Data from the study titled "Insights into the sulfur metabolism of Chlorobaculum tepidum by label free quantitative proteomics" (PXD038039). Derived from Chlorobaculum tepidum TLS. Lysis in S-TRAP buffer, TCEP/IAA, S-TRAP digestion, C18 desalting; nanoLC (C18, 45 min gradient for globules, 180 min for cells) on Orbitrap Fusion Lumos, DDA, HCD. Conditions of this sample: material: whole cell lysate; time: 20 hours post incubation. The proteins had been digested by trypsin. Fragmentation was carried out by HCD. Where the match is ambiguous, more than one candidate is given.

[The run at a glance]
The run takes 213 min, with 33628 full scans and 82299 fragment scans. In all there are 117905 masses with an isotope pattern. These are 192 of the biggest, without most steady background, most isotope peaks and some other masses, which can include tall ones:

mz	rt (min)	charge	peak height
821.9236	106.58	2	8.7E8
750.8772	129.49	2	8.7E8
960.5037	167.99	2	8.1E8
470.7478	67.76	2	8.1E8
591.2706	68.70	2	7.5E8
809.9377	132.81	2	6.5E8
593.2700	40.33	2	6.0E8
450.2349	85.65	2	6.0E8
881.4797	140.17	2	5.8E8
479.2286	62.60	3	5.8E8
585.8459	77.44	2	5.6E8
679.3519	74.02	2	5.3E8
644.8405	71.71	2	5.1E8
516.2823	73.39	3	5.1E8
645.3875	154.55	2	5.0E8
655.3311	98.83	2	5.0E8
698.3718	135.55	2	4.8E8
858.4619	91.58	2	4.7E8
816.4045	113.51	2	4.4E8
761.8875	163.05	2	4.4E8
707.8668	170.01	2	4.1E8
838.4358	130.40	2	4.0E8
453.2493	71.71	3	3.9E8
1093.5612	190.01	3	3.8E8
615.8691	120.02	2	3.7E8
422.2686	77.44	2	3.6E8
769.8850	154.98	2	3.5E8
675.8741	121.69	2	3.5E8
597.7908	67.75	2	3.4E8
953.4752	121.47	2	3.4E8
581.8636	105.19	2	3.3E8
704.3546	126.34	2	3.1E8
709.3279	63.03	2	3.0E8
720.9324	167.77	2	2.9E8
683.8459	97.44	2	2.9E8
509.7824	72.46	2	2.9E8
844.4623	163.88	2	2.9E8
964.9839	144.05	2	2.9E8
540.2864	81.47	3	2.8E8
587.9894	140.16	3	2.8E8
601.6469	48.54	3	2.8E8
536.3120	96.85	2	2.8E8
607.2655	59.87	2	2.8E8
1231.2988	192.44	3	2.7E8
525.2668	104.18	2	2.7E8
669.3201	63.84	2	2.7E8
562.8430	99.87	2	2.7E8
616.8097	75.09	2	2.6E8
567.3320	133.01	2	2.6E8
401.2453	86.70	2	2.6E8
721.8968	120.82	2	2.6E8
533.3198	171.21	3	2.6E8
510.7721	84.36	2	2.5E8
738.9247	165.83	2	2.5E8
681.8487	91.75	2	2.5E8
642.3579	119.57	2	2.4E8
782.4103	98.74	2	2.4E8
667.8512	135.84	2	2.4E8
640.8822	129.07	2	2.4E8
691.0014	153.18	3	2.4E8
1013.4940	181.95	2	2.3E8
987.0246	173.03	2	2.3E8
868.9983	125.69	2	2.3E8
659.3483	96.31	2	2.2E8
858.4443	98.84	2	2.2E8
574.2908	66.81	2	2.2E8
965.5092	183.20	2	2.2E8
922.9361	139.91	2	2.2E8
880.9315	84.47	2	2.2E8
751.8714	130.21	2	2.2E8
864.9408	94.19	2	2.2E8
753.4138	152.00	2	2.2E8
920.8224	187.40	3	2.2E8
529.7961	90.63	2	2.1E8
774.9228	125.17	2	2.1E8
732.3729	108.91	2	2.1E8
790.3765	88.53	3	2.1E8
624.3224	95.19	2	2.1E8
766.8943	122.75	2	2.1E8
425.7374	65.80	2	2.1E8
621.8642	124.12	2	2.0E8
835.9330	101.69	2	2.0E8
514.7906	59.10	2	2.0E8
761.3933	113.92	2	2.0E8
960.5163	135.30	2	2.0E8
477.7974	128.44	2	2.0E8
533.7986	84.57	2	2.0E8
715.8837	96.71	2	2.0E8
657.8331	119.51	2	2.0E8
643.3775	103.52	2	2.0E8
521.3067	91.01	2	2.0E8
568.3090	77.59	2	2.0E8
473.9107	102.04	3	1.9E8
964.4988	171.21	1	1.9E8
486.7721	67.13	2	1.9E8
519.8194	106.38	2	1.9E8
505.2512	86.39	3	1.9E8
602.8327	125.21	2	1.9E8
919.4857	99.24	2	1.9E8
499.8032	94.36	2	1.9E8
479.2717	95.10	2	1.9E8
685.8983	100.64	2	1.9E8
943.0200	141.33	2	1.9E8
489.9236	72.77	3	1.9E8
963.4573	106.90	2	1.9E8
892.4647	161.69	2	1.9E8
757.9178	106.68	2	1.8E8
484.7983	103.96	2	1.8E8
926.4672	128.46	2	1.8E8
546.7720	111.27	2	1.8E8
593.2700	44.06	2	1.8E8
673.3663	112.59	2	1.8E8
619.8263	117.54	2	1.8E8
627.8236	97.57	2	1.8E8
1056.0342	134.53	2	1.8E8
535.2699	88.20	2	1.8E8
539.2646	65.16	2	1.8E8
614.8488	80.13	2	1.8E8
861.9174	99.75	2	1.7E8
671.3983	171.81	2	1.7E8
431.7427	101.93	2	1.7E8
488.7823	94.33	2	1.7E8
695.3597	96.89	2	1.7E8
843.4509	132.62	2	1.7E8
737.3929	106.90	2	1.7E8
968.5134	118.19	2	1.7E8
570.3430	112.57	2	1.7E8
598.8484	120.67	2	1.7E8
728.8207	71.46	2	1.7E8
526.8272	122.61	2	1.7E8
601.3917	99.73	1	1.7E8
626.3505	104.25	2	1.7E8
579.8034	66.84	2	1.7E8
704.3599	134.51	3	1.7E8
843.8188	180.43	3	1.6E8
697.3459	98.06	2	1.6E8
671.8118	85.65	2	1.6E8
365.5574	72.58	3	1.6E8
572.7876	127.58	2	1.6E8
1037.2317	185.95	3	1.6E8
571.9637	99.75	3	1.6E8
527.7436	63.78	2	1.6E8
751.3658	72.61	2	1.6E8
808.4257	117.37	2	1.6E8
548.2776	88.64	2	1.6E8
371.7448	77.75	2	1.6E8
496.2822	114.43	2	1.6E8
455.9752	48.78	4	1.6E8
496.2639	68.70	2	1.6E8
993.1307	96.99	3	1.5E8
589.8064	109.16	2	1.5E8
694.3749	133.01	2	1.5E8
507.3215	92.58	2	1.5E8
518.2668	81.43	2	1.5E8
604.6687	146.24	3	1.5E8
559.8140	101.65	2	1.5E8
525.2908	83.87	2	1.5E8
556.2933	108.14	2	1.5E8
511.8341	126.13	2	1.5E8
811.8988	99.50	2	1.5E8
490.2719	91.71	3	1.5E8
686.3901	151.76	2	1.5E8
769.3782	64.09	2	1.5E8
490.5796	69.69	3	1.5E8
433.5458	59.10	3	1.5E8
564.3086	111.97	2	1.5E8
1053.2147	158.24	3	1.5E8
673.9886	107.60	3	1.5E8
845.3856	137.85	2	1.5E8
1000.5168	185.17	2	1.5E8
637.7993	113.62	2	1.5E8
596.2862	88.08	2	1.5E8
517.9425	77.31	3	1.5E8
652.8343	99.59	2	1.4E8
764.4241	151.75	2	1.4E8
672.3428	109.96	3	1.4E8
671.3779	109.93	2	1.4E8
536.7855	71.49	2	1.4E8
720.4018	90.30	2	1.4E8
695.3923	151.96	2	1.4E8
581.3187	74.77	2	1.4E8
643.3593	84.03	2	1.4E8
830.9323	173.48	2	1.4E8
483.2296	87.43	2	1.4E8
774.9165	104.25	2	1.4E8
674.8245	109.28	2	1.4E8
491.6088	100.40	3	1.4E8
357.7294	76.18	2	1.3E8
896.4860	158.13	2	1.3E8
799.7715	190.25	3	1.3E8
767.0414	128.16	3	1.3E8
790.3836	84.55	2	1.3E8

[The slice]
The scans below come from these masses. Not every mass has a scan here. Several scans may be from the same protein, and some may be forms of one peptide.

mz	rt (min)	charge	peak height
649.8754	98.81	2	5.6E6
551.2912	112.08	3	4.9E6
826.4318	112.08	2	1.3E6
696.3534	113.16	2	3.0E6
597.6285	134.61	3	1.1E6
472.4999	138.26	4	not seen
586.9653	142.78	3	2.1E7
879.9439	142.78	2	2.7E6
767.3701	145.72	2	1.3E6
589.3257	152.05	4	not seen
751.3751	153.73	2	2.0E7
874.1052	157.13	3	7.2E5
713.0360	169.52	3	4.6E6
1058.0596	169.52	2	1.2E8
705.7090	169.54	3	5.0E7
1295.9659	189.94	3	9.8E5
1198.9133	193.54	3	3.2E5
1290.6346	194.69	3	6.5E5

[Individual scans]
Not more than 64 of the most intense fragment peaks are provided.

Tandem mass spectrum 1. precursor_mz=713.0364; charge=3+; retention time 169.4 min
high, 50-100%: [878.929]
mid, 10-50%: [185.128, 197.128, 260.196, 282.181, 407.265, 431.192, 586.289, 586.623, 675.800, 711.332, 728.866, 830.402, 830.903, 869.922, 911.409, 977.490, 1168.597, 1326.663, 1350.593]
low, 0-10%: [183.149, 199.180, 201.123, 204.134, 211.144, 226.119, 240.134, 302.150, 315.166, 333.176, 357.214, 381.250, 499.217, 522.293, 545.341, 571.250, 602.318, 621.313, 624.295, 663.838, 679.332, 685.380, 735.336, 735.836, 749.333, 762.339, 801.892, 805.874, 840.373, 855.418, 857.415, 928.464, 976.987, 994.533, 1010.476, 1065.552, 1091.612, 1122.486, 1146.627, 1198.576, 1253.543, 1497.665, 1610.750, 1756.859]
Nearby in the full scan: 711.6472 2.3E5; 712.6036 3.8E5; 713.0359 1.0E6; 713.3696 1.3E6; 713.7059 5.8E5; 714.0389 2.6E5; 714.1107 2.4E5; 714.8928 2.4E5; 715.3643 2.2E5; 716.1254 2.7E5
Putative peptide: ALPVPGFEGTPGATNAIDFLK with a sodium ion in place of a proton (+21.982 Da); the site is not settled
Confidence in the match: 40%
Other possibilities: n/a
Protein: Iron-sulfur cluster-binding protein, gltD family (CT2247, Q8KAB6), if the peptide is right
Peaks accounted for:
m/z 878.929: y17++
m/z 1168.597: y11
m/z 830.903: y16++ M+1
m/z 830.402: y16++
m/z 407.265: y3
m/z 260.196: y2
m/z 185.128: b2
m/z 977.490: y19++ M+1
m/z 282.181: b3
m/z 869.922: y17-H2O++
m/z 1326.663: y13
m/z 431.192: internal PGFE
m/z 801.892: y15++
m/z 976.987: y19++
m/z 302.150: internal PGF
m/z 928.464: y18++
m/z 204.134: y3++
m/z 381.250: b4
m/z 663.838: y13++
m/z 1756.859: y17
m/z 226.119: internal PGA

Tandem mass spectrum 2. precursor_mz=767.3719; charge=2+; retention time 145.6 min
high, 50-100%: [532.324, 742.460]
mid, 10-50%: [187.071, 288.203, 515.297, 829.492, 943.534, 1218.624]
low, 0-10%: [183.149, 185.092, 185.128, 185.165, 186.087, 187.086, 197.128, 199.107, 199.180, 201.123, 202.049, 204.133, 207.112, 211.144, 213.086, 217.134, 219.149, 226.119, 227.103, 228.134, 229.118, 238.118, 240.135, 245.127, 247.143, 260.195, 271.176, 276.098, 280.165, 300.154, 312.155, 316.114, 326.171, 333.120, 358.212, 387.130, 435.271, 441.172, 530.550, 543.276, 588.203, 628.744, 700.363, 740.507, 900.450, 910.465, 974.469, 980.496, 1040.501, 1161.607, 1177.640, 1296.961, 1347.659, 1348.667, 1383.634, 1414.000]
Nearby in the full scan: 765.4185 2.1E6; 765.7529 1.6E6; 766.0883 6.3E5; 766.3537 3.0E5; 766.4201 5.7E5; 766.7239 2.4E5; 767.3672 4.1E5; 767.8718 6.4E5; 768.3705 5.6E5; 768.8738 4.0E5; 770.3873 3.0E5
Putative peptide: GEEGW[Dioxidation]NSPIPFLR
Confidence in the match: 90%
Other possibilities: n/a
Protein: Iron-sulfur cluster-binding protein, gltD family (CT2247, Q8KAB6)
Peaks accounted for:
m/z 532.324: y4
m/z 742.460: y6
m/z 829.492: y7
m/z 943.534: y8
m/z 187.071: b2
m/z 1218.624: y10
m/z 515.297: y4-NH3
m/z 288.203: y2
m/z 245.127: internal PF
m/z 1348.667: y11 M+1
m/z 316.114: b3
m/z 183.149: internal PI-CO
m/z 1161.607: y9
m/z 435.271: y3
m/z 211.144: internal PI
m/z 217.134: internal PF-CO
m/z 271.176: y2-NH3
m/z 1347.659: y11
m/z 358.212: internal IPF
m/z 185.092: internal SP
m/z 333.120: internal W[Dioxidation]N
m/z 276.098: internal GW[Dioxidation]

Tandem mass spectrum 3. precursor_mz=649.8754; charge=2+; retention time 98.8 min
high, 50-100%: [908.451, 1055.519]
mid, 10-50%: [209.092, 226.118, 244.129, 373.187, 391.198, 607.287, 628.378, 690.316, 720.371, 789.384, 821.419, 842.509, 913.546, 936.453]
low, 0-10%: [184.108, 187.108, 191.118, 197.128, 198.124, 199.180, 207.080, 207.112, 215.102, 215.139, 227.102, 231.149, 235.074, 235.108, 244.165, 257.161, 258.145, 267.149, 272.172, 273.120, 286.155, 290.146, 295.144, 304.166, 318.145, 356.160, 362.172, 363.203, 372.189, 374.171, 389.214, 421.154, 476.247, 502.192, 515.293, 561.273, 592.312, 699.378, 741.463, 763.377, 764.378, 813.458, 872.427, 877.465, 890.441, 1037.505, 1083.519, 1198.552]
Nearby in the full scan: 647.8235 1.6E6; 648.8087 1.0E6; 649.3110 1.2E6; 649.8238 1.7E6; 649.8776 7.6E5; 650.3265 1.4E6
Putative peptide: LGSQATIISGVPR
Confidence in the match: 90%
Other possibilities: n/a
Protein: Iron-sulfur cluster-binding protein, gltD family (CT2247, Q8KAB6)
Peaks accounted for:
m/z 842.509: y8
m/z 913.546: y9
m/z 628.378: y6
m/z 515.293: y5
m/z 741.463: y7
m/z 258.145: b3
m/z 272.172: y2
Likely interfering peptide: DKFSTLMSVDR (2+, m/z 649.82): b2 244.129, y2 290.146, y3 389.214, b3 391.198, y4 476.247, y5 607.287, y6 720.371, y7 821.419, y8 908.451, y9 1055.519

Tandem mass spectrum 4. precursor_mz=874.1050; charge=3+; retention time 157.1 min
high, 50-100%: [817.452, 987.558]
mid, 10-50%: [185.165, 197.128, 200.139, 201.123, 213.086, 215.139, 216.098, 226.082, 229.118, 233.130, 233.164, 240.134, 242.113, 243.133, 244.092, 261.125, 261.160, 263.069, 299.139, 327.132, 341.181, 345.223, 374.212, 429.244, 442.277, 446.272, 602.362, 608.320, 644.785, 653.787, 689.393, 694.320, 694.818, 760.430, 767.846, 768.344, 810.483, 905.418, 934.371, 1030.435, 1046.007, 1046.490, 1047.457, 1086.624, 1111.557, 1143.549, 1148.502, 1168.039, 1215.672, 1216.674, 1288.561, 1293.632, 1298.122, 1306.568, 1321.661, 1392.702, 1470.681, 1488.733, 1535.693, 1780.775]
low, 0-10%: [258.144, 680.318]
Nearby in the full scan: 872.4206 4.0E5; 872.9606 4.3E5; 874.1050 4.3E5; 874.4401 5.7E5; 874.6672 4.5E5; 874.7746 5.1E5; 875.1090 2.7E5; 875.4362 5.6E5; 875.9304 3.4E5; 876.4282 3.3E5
Putative peptide: NEGTTM[Oxidation]HFLTGTVEVLGGASGVTGLR
Confidence in the match: 98%
Other possibilities: n/a
Protein: Iron-sulfur cluster-binding protein, gltD family (CT2247, Q8KAB6)
Peaks accounted for:
m/z 987.558: y11
m/z 817.452: y9
m/z 602.362: y6
m/z 689.393: y7
m/z 229.118: internal VE
m/z 244.092: b2
m/z 644.785: b12-H2O++
m/z 233.164: internal FL-CO
m/z 1047.457: b9
m/z 216.098: a2
m/z 201.123: internal TV
m/z 1086.624: y12
m/z 760.430: y8
m/z 1288.561: b12-H2O
m/z 1306.568: b12
m/z 768.344: b14++ M+1
m/z 1470.681: b14-CH4SO
m/z 215.139: internal LT
m/z 1216.674: y13 M+1
m/z 1148.502: b10
m/z 1215.672: y13
m/z 226.082: b2-H2O
m/z 653.787: b12++
m/z 446.272: y4
m/z 694.320: b13-H2O++
m/z 767.846: b14++
m/z 429.244: y4-NH3
m/z 197.128: internal LT-H2O
m/z 345.223: y3
m/z 261.160: internal FL
m/z 240.134: internal GTV-H2O
m/z 1030.435: b9-NH3
m/z 934.371: b8
m/z 258.144: internal GTV

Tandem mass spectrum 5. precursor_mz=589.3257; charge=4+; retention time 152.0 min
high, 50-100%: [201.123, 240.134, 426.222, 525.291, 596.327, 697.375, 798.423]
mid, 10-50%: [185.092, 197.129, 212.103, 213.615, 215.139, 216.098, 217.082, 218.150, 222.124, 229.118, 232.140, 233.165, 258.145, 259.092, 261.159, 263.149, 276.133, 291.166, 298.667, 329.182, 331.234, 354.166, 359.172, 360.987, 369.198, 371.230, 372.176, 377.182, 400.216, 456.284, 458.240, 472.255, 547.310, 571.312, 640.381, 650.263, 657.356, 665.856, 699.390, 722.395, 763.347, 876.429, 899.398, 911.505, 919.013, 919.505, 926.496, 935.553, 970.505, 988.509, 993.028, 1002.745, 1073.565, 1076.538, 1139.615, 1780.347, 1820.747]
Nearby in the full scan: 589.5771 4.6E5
Putative peptide: EKLFGGGDALKVDLITTAVGHGR
Confidence in the match: 99%
Other possibilities: n/a
Protein: Iron-sulfur cluster-binding protein, gltD family (CT2247, Q8KAB6)
Peaks accounted for:
m/z 426.222: y4
m/z 798.423: y8
m/z 240.134: b2-H2O
m/z 525.291: y5
m/z 596.327: y6
m/z 697.375: y7
m/z 233.165: internal LF-CO
m/z 722.395: b14++
m/z 263.149: y5++
m/z 215.139: internal IT
m/z 329.182: internal TAVG
m/z 369.198: y3
m/z 261.159: internal LF
m/z 371.230: b3
m/z 911.505: y9
m/z 970.505: b10-H2O
m/z 213.615: y4++
m/z 1139.615: y11
m/z 456.284: internal LKVD
m/z 232.140: y2
m/z 258.145: b2
m/z 665.856: b13++
m/z 298.667: y6++
m/z 988.509: b10
m/z 229.118: internal DL
m/z 197.129: internal IT-H2O
Likely interfering peptide: SLSQIYAQLIDDESGK (3+, m/z 589.63): b2 201.123, y3 291.166, y6 650.263, y7 763.347, y8 876.429

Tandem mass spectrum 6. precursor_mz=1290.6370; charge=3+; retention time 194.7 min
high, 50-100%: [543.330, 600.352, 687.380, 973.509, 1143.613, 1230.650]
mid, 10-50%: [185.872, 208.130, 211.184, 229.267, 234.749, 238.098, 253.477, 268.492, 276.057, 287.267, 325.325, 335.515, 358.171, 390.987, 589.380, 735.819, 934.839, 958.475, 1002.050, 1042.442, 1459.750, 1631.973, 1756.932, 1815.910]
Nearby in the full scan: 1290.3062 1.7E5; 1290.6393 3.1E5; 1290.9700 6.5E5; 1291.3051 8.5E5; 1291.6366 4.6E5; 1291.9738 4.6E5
Putative peptide: YKSNGESFEIEADMVVAAIGQATDLSGLGSAASGPWLK
Confidence in the match: 60%
Other possibilities: n/a
Protein: Iron-sulfur cluster-binding protein, gltD family (CT2247, Q8KAB6), if the peptide is right
Peaks accounted for:
m/z 1230.650: y13
m/z 973.509: y10
m/z 1143.613: y12
m/z 543.330: y4
m/z 687.380: y6
m/z 600.352: y5
m/z 1042.442: b9
m/z 735.819: b13++
m/z 1815.910: y19
m/z 358.171: internal GQAT

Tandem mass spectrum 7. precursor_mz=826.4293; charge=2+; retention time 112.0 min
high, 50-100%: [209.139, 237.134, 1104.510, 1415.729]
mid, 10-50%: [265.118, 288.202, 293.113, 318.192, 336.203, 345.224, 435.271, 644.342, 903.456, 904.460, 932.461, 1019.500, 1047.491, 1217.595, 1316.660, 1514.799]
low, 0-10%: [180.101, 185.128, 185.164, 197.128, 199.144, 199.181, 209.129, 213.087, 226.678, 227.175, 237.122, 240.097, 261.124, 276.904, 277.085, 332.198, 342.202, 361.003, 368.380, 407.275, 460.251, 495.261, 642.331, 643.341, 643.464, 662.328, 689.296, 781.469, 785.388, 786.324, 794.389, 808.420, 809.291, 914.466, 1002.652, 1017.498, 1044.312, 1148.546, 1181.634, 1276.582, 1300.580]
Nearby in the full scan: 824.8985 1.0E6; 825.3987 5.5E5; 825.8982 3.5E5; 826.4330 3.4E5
Putative peptide: HVVVIGDGNVAMDVAR
Confidence in the match: 99%
Other possibilities: n/a
Protein: Iron-sulfur cluster-binding protein, gltD family (CT2247, Q8KAB6)
Peaks accounted for:
m/z 209.139: a2
m/z 1415.729: y14
m/z 237.134: b2
m/z 1104.510: y11
m/z 932.461: y9
m/z 1217.595: y12
m/z 318.192: b3-H2O
m/z 1316.660: y13
m/z 336.203: b3
m/z 345.224: y3
m/z 435.271: b4
m/z 1047.491: y10
m/z 1514.799: y15
m/z 407.275: a4
m/z 199.144: internal VV
m/z 662.328: y6
m/z 460.251: y4

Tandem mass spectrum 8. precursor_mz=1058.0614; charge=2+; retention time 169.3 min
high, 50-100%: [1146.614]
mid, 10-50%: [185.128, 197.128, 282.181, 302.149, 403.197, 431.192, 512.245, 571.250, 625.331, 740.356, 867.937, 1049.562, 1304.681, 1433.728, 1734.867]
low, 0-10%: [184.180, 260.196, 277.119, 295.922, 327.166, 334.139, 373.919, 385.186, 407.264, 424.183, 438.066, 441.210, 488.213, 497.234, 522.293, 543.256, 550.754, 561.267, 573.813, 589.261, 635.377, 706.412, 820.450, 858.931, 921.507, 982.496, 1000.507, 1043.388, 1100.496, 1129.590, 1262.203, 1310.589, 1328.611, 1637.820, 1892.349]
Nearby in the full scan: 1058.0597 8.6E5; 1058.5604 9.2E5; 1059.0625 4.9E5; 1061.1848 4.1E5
Putative peptide: ALPVPGFEGTPGATNAIDFLK
Confidence in the match: 99%
Other possibilities: n/a
Protein: Iron-sulfur cluster-binding protein, gltD family (CT2247, Q8KAB6)
Peaks accounted for:
m/z 1146.614: y11
m/z 282.181: b3
m/z 1734.867: y17
m/z 867.937: y17++
m/z 431.192: internal PGFE
m/z 197.128: internal PV
m/z 302.149: internal PGF
m/z 1304.681: y13
m/z 185.128: b2
m/z 1049.562: y10
m/z 1433.728: y14
m/z 512.245: internal PGATNA
m/z 407.264: y3
m/z 589.261: internal PGFEGT
m/z 858.931: y17-H2O++
m/z 522.293: y4
m/z 441.210: internal PGATN
m/z 921.507: y8
m/z 260.196: y2
m/z 1637.820: y16
m/z 327.166: internal TPGA
m/z 334.139: internal GFE
m/z 820.450: y7
m/z 635.377: y5
m/z 488.213: internal PGFEG
m/z 706.412: y6
m/z 277.119: internal FE
m/z 1129.590: y11-NH3
m/z 573.813: y11++

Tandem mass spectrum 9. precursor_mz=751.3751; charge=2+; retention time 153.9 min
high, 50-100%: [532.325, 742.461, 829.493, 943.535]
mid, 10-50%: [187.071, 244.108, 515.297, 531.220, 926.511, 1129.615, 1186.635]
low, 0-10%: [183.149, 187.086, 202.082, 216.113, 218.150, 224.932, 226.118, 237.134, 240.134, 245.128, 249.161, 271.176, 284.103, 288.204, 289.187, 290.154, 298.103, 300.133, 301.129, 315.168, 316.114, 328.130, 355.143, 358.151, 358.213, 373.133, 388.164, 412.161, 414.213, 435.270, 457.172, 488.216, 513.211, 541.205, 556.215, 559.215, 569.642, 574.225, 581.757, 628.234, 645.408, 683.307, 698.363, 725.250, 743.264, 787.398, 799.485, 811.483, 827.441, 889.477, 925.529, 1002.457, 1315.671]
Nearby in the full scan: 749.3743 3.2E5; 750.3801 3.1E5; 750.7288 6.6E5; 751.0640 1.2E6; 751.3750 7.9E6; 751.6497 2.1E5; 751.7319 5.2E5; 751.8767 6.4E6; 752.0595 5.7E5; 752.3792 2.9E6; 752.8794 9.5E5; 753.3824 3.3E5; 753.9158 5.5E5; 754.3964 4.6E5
Compared with scan 2, the neutral mass is about 31.99 Da lighter. The peaks in common include that scan's b2, b3, y2, y3, y4, y6, y7 and y8. Moved by the same mass: that scan's y9 to 1129.615, y10 to 1186.635, y11 to 1315.671.
Putative peptide: GEEGWNSPIPFLR
Confidence in the match: 99%
Other possibilities: n/a
Protein: Iron-sulfur cluster-binding protein, gltD family (CT2247, Q8KAB6)
Peaks accounted for:
m/z 742.461: y6
m/z 943.535: y8
m/z 532.325: y4
m/z 829.493: y7
m/z 1186.635: y10
m/z 187.071: b2
m/z 515.297: y4-NH3
m/z 1129.615: y9
m/z 531.220: a5
m/z 926.511: y8-NH3
m/z 244.108: internal GW
m/z 925.529: y8-H2O
m/z 1315.671: y11
m/z 645.408: y5
m/z 559.215: b5
m/z 245.128: internal PF
m/z 288.204: y2
m/z 216.113: internal GW-CO
m/z 202.082: internal NS
m/z 271.176: y2-NH3
m/z 435.270: y3
m/z 358.213: internal IPF
m/z 298.103: b3-H2O
m/z 316.114: b3
m/z 541.205: b5-H2O
m/z 301.129: internal WN
m/z 811.483: y7-H2O
m/z 743.264: b7-NH3
m/z 358.151: internal GWN
m/z 373.133: b4
m/z 388.164: internal WNS

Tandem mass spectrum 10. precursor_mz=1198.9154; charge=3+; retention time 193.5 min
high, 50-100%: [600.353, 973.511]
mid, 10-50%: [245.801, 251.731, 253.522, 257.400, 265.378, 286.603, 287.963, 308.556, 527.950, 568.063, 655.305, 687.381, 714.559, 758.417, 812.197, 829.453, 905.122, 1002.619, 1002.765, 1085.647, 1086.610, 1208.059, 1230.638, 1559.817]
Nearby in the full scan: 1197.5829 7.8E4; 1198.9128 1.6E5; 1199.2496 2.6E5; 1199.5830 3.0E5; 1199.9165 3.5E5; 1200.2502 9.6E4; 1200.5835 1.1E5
Putative peptide: SNGESFEIEADM[Oxidation]VVAAIGQATDLSGLGSAASGPWLK
Confidence in the match: 60%
Other possibilities: n/a
Protein: Iron-sulfur cluster-binding protein, gltD family (CT2247, Q8KAB6), if the peptide is right
Peaks accounted for:
m/z 973.511: y10
m/z 600.353: y5
m/z 1230.638: y13
m/z 687.381: y6
m/z 829.453: y8
m/z 1559.817: y16
m/z 758.417: y7
m/z 1086.610: y11

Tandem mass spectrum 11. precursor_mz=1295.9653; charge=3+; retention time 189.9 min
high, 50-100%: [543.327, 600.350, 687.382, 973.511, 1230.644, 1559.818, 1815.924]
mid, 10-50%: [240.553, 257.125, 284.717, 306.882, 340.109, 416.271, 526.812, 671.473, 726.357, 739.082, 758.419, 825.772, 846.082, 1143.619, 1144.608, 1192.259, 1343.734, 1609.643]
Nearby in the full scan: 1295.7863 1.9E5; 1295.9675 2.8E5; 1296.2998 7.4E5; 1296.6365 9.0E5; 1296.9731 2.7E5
Putative peptide: YKSNGESFEIEADM[Oxidation]VVAAIGQATDLSGLGSAASGPWLK
Confidence in the match: 90%
Other possibilities: n/a
Protein: Iron-sulfur cluster-binding protein, gltD family (CT2247, Q8KAB6)
Peaks accounted for:
m/z 1230.644: y13
m/z 973.511: y10
m/z 687.382: y6
m/z 1559.818: y16
m/z 600.350: y5
m/z 543.327: y4
m/z 1815.924: y19
m/z 1143.619: y12
m/z 758.419: y7
m/z 1343.734: y14
m/z 257.125: internal GQA

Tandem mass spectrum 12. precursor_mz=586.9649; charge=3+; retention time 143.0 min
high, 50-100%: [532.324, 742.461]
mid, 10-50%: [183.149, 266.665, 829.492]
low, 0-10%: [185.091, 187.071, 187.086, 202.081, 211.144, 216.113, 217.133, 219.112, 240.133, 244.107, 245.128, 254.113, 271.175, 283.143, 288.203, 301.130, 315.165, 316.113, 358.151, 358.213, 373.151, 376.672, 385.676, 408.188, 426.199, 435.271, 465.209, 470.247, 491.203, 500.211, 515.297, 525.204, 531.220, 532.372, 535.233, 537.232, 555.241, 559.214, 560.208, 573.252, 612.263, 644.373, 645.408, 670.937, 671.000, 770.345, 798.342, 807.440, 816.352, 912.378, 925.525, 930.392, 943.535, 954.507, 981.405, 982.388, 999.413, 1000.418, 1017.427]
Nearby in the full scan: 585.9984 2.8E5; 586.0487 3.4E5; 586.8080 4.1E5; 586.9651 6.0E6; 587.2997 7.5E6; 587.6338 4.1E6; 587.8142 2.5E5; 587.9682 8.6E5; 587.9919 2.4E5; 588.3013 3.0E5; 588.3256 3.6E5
Compared with scan 9, the neutral mass is about 257.14 Da heavier. The peaks in common include that scan's y2, y3, y4, y5, y6, y7 and y8. Shifted by that mass: scan 9's b3 to 573.252 (b5 here), b5 to 816.352 (b7 here).
Putative peptide: EKGEEGWNSPIPFLR
Confidence in the match: 99%
Other possibilities: n/a
Protein: Iron-sulfur cluster-binding protein, gltD family (CT2247, Q8KAB6)
Peaks accounted for:
m/z 532.324: y4
m/z 742.461: y6
m/z 183.149: internal PI-CO
m/z 829.492: y7
m/z 266.665: y4++
m/z 240.133: b2-H2O
m/z 515.297: y4-NH3
m/z 943.535: y8
m/z 645.408: y5
m/z 435.271: y3
m/z 798.342: b7-H2O
m/z 244.107: internal GW
m/z 500.211: b9-H2O++
m/z 930.392: b8
m/z 816.352: b7
m/z 1017.427: b9
m/z 1000.418: b9-H2O M+1
m/z 245.128: internal PF
m/z 999.413: b9-H2O
m/z 426.199: b4-H2O
m/z 187.071: internal GE
m/z 912.378: b8-H2O
m/z 211.144: internal PI
m/z 288.203: y2
m/z 217.133: internal PF-CO
m/z 555.241: b5-H2O
m/z 202.081: internal NS
m/z 612.263: b6-H2O
m/z 925.525: y8-H2O
m/z 185.091: internal SP
m/z 358.213: internal IPF
m/z 271.175: y2-NH3
m/z 216.113: internal GW-CO
m/z 373.151: internal EGW
m/z 301.130: internal WN
m/z 315.165: b3
m/z 358.151: internal GWN
m/z 316.113: internal GEE
m/z 573.252: b5

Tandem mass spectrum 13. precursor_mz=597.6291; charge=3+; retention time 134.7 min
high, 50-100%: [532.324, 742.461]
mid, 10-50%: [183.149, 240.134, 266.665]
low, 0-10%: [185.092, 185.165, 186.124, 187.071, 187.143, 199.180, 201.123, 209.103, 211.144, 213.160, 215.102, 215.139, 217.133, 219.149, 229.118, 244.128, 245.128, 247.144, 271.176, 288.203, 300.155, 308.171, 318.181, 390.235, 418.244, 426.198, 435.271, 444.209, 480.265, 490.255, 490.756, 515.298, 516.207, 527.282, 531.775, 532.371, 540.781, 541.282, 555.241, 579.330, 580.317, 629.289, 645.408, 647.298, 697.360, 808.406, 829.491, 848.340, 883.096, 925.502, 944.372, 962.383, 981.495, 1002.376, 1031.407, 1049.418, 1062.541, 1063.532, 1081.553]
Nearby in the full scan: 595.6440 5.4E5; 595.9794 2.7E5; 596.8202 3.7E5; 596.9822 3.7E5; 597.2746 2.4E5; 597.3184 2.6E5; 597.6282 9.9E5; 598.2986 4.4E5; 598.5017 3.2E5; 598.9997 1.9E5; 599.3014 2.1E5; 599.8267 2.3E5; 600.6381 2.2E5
Compared with scan 12, this peptide measures about 31.99 Da heavier. Recurring here: scan 12's y2, y3, y4, y4++, y5, y6 and y7. Moved by the same mass: scan 12's b7 to 848.340, b8 to 962.383, b9 to 1049.418.
Putative peptide: EKGEEGW[Dioxidation]NSPIPFLR
Confidence in the match: 85%
Other possibilities: n/a
Protein: Iron-sulfur cluster-binding protein, gltD family (CT2247, Q8KAB6)
Peaks accounted for:
m/z 532.324: y4
m/z 742.461: y6
m/z 183.149: internal PI-CO
m/z 240.134: b2-H2O
m/z 266.665: y4++
m/z 245.128: internal PF
m/z 515.298: y4-NH3
m/z 1031.407: b9-H2O
m/z 645.408: y5
m/z 211.144: internal PI
m/z 435.271: y3
m/z 288.203: y2
m/z 1049.418: b9
m/z 217.133: internal PF-CO
m/z 962.383: b8
m/z 829.491: y7
m/z 187.071: internal GE
m/z 516.207: b9-H2O++
m/z 185.092: internal SP
m/z 944.372: b8-H2O
m/z 426.198: b4-H2O
m/z 555.241: b5-H2O
m/z 444.209: b4
m/z 848.340: b7
m/z 186.124: internal KG
m/z 271.176: y2-NH3
m/z 418.244: y3-NH3

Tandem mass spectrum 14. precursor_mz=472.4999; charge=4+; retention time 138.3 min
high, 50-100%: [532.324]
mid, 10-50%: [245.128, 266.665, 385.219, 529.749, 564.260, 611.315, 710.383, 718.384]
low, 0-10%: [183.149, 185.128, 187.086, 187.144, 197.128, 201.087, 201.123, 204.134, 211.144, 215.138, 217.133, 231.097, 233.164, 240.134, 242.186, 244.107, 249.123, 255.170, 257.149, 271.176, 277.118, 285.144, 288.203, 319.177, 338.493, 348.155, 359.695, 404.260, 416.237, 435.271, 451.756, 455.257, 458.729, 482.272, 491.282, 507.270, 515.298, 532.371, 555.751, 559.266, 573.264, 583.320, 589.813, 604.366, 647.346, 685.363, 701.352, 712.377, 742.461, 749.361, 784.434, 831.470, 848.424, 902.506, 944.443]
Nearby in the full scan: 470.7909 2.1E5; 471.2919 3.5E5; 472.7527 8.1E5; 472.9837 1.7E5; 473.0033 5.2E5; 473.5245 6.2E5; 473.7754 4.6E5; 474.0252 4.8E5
Against scan 12, this peptide measures about 128.10 Da heavier. Recurring here: that scan's y2, y3, y4, y4++ and y6. Moved by the same mass: scan 12's b5 to 701.352 (b6 here), b7 to 944.443 (b8 here).
Putative peptide: KEKGEEGWNSPIPFLR
Confidence in the match: 90%
Other possibilities: n/a
Protein: Iron-sulfur cluster-binding protein, gltD family (CT2247, Q8KAB6)
Peaks accounted for:
m/z 532.324: y4
m/z 266.665: y4++
m/z 529.749: b9++
m/z 564.260: b10-H2O++
m/z 435.271: y3
m/z 515.298: y4-NH3
m/z 573.264: b10++
m/z 288.203: y2
m/z 742.461: y6
m/z 240.134: b2-H2O
m/z 701.352: b6
m/z 271.176: y2-NH3
m/z 848.424: b15-NH3++
m/z 944.443: b8

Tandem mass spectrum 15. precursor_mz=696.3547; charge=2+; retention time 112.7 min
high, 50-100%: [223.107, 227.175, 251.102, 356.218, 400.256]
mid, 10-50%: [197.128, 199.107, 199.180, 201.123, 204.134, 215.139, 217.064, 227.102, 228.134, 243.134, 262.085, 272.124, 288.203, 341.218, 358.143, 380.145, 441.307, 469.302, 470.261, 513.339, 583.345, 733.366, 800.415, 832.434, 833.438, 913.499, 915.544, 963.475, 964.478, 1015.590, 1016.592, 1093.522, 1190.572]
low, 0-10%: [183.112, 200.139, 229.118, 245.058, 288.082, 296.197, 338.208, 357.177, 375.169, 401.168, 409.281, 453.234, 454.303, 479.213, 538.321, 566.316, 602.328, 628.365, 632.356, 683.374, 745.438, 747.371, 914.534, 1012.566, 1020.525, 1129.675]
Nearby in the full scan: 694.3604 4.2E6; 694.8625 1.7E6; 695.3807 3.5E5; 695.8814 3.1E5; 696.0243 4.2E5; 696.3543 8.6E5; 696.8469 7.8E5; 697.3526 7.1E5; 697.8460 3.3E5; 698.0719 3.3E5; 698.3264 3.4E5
Putative peptide: SYEVLGDDIPVGK
Confidence in the match: 99%
Other possibilities: n/a
Protein: Iron-sulfur cluster-binding protein, gltD family (CT2247, Q8KAB6)
Peaks accounted for:
m/z 400.256: y4
m/z 223.107: a2
m/z 251.102: b2
m/z 380.145: b3
m/z 800.415: y8
m/z 913.499: y9
m/z 204.134: y2
m/z 513.339: y5
m/z 1012.566: y10
m/z 401.168: internal LGDD
m/z 288.082: internal GDD
m/z 479.213: b4
m/z 628.365: y6
Likely interfering peptide: VTPEMVMAQVER (2+, m/z 695.35): b2 201.123, y5 602.328, y6 733.366, y7 832.434, y8 963.475

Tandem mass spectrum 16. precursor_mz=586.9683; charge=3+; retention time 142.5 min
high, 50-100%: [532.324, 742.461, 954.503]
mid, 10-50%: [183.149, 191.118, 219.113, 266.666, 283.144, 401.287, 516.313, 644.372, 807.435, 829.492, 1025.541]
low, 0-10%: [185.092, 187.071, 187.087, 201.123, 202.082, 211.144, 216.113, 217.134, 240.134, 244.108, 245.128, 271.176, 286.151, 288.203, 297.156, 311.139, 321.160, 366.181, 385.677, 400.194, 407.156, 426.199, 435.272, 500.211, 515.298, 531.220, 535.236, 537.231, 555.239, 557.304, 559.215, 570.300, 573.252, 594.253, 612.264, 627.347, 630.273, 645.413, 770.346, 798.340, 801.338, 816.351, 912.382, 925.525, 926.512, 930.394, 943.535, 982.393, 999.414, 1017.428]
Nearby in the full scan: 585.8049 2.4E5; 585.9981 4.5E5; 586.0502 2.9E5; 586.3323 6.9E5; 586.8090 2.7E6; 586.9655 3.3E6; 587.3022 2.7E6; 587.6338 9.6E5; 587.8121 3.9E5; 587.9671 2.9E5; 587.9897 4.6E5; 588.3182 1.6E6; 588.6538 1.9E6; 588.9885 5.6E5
Same precursor as scan 12. Shared peaks include that scan's y2, y3, y4, y4++, y5, y6, y7 and y8.
Putative peptide: EKGEEGWNSPIPFLR
Confidence in the match: 90%
Other possibilities: n/a
Protein: Iron-sulfur cluster-binding protein, gltD family (CT2247, Q8KAB6)
Peaks accounted for:
m/z 532.324: y4
m/z 742.461: y6
m/z 829.492: y7
m/z 183.149: internal PI-CO
m/z 266.666: y4++
m/z 240.134: b2-H2O
m/z 515.298: y4-NH3
m/z 288.203: y2
m/z 435.272: y3
m/z 245.128: internal PF
m/z 999.414: b9-H2O
m/z 943.535: y8
m/z 244.108: internal GW
m/z 1017.428: b9
m/z 211.144: internal PI
m/z 816.351: b7
m/z 930.394: b8
m/z 555.239: b5-H2O
m/z 217.134: internal PF-CO
m/z 798.340: b7-H2O
m/z 500.211: b9-H2O++
m/z 645.413: y5
m/z 271.176: y2-NH3
m/z 426.199: b4-H2O
m/z 612.264: b6-H2O
m/z 187.071: internal GE
m/z 202.082: internal NS
m/z 926.512: y8-NH3
m/z 216.113: internal GW-CO
m/z 925.525: y8-H2O
m/z 185.092: internal SP
m/z 912.382: b8-H2O
m/z 573.252: b5
m/z 297.156: b3-H2O
m/z 630.273: b6
Likely interfering peptide: FAFYQDILR (2+, m/z 586.81): b2 219.113, b3 366.181, y3 401.287, y4 516.313, y5 644.372, y6 807.435, y7 954.503, y8 1025.541

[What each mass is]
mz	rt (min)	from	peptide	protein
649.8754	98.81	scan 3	LGSQATIISGVPR	Iron-sulfur cluster-binding protein, gltD family (Q8KAB6)
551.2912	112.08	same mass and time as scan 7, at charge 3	HVVVIGDGNVAMDVAR	Iron-sulfur cluster-binding protein, gltD family (Q8KAB6)
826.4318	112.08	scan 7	HVVVIGDGNVAMDVAR	Iron-sulfur cluster-binding protein, gltD family (Q8KAB6)
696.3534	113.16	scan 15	SYEVLGDDIPVGK	Iron-sulfur cluster-binding protein, gltD family (Q8KAB6)
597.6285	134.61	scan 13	EKGEEGW[Dioxidation]NSPIPFLR	Iron-sulfur cluster-binding protein, gltD family (Q8KAB6)
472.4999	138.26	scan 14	KEKGEEGWNSPIPFLR	Iron-sulfur cluster-binding protein, gltD family (Q8KAB6)
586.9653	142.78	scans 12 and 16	EKGEEGWNSPIPFLR	Iron-sulfur cluster-binding protein, gltD family (Q8KAB6)
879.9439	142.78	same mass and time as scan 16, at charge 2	EKGEEGWNSPIPFLR	Iron-sulfur cluster-binding protein, gltD family (Q8KAB6)
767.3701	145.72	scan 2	GEEGW[Dioxidation]NSPIPFLR	Iron-sulfur cluster-binding protein, gltD family (Q8KAB6)
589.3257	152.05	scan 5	EKLFGGGDALKVDLITTAVGHGR	Iron-sulfur cluster-binding protein, gltD family (Q8KAB6)
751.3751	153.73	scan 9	GEEGWNSPIPFLR	Iron-sulfur cluster-binding protein, gltD family (Q8KAB6)
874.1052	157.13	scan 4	NEGTTM[Oxidation]HFLTGTVEVLGGASGVTGLR	Iron-sulfur cluster-binding protein, gltD family (Q8KAB6)
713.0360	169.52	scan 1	ALPVPGFEGTPGATNAIDFLK with a sodium ion in place of a proton (+21.982 Da) (unlocalised) (only a guess)	Iron-sulfur cluster-binding protein, gltD family (Q8KAB6), if the peptide is right
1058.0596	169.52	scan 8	ALPVPGFEGTPGATNAIDFLK	Iron-sulfur cluster-binding protein, gltD family (Q8KAB6)
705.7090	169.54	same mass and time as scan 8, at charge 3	ALPVPGFEGTPGATNAIDFLK	Iron-sulfur cluster-binding protein, gltD family (Q8KAB6)
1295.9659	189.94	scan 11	YKSNGESFEIEADM[Oxidation]VVAAIGQATDLSGLGSAASGPWLK	Iron-sulfur cluster-binding protein, gltD family (Q8KAB6)
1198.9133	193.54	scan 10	SNGESFEIEADM[Oxidation]VVAAIGQATDLSGLGSAASGPWLK (uncertain)	Iron-sulfur cluster-binding protein, gltD family (Q8KAB6), if the peptide is right
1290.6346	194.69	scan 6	YKSNGESFEIEADMVVAAIGQATDLSGLGSAASGPWLK (uncertain)	Iron-sulfur cluster-binding protein, gltD family (Q8KAB6), if the peptide is right

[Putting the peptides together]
- Scans 2, 3, 4, 5, 7, 8, 9, 11, 12, 13, 14, 15 and 16: 10 peptides of Iron-sulfur cluster-binding protein, gltD family (CT2247, Q8KAB6). These scans cover residues 242-291, 296-308, 323-348, 355-408 and 419-441 of its 577 residues. Scans 1, 6 and 10 may belong here too.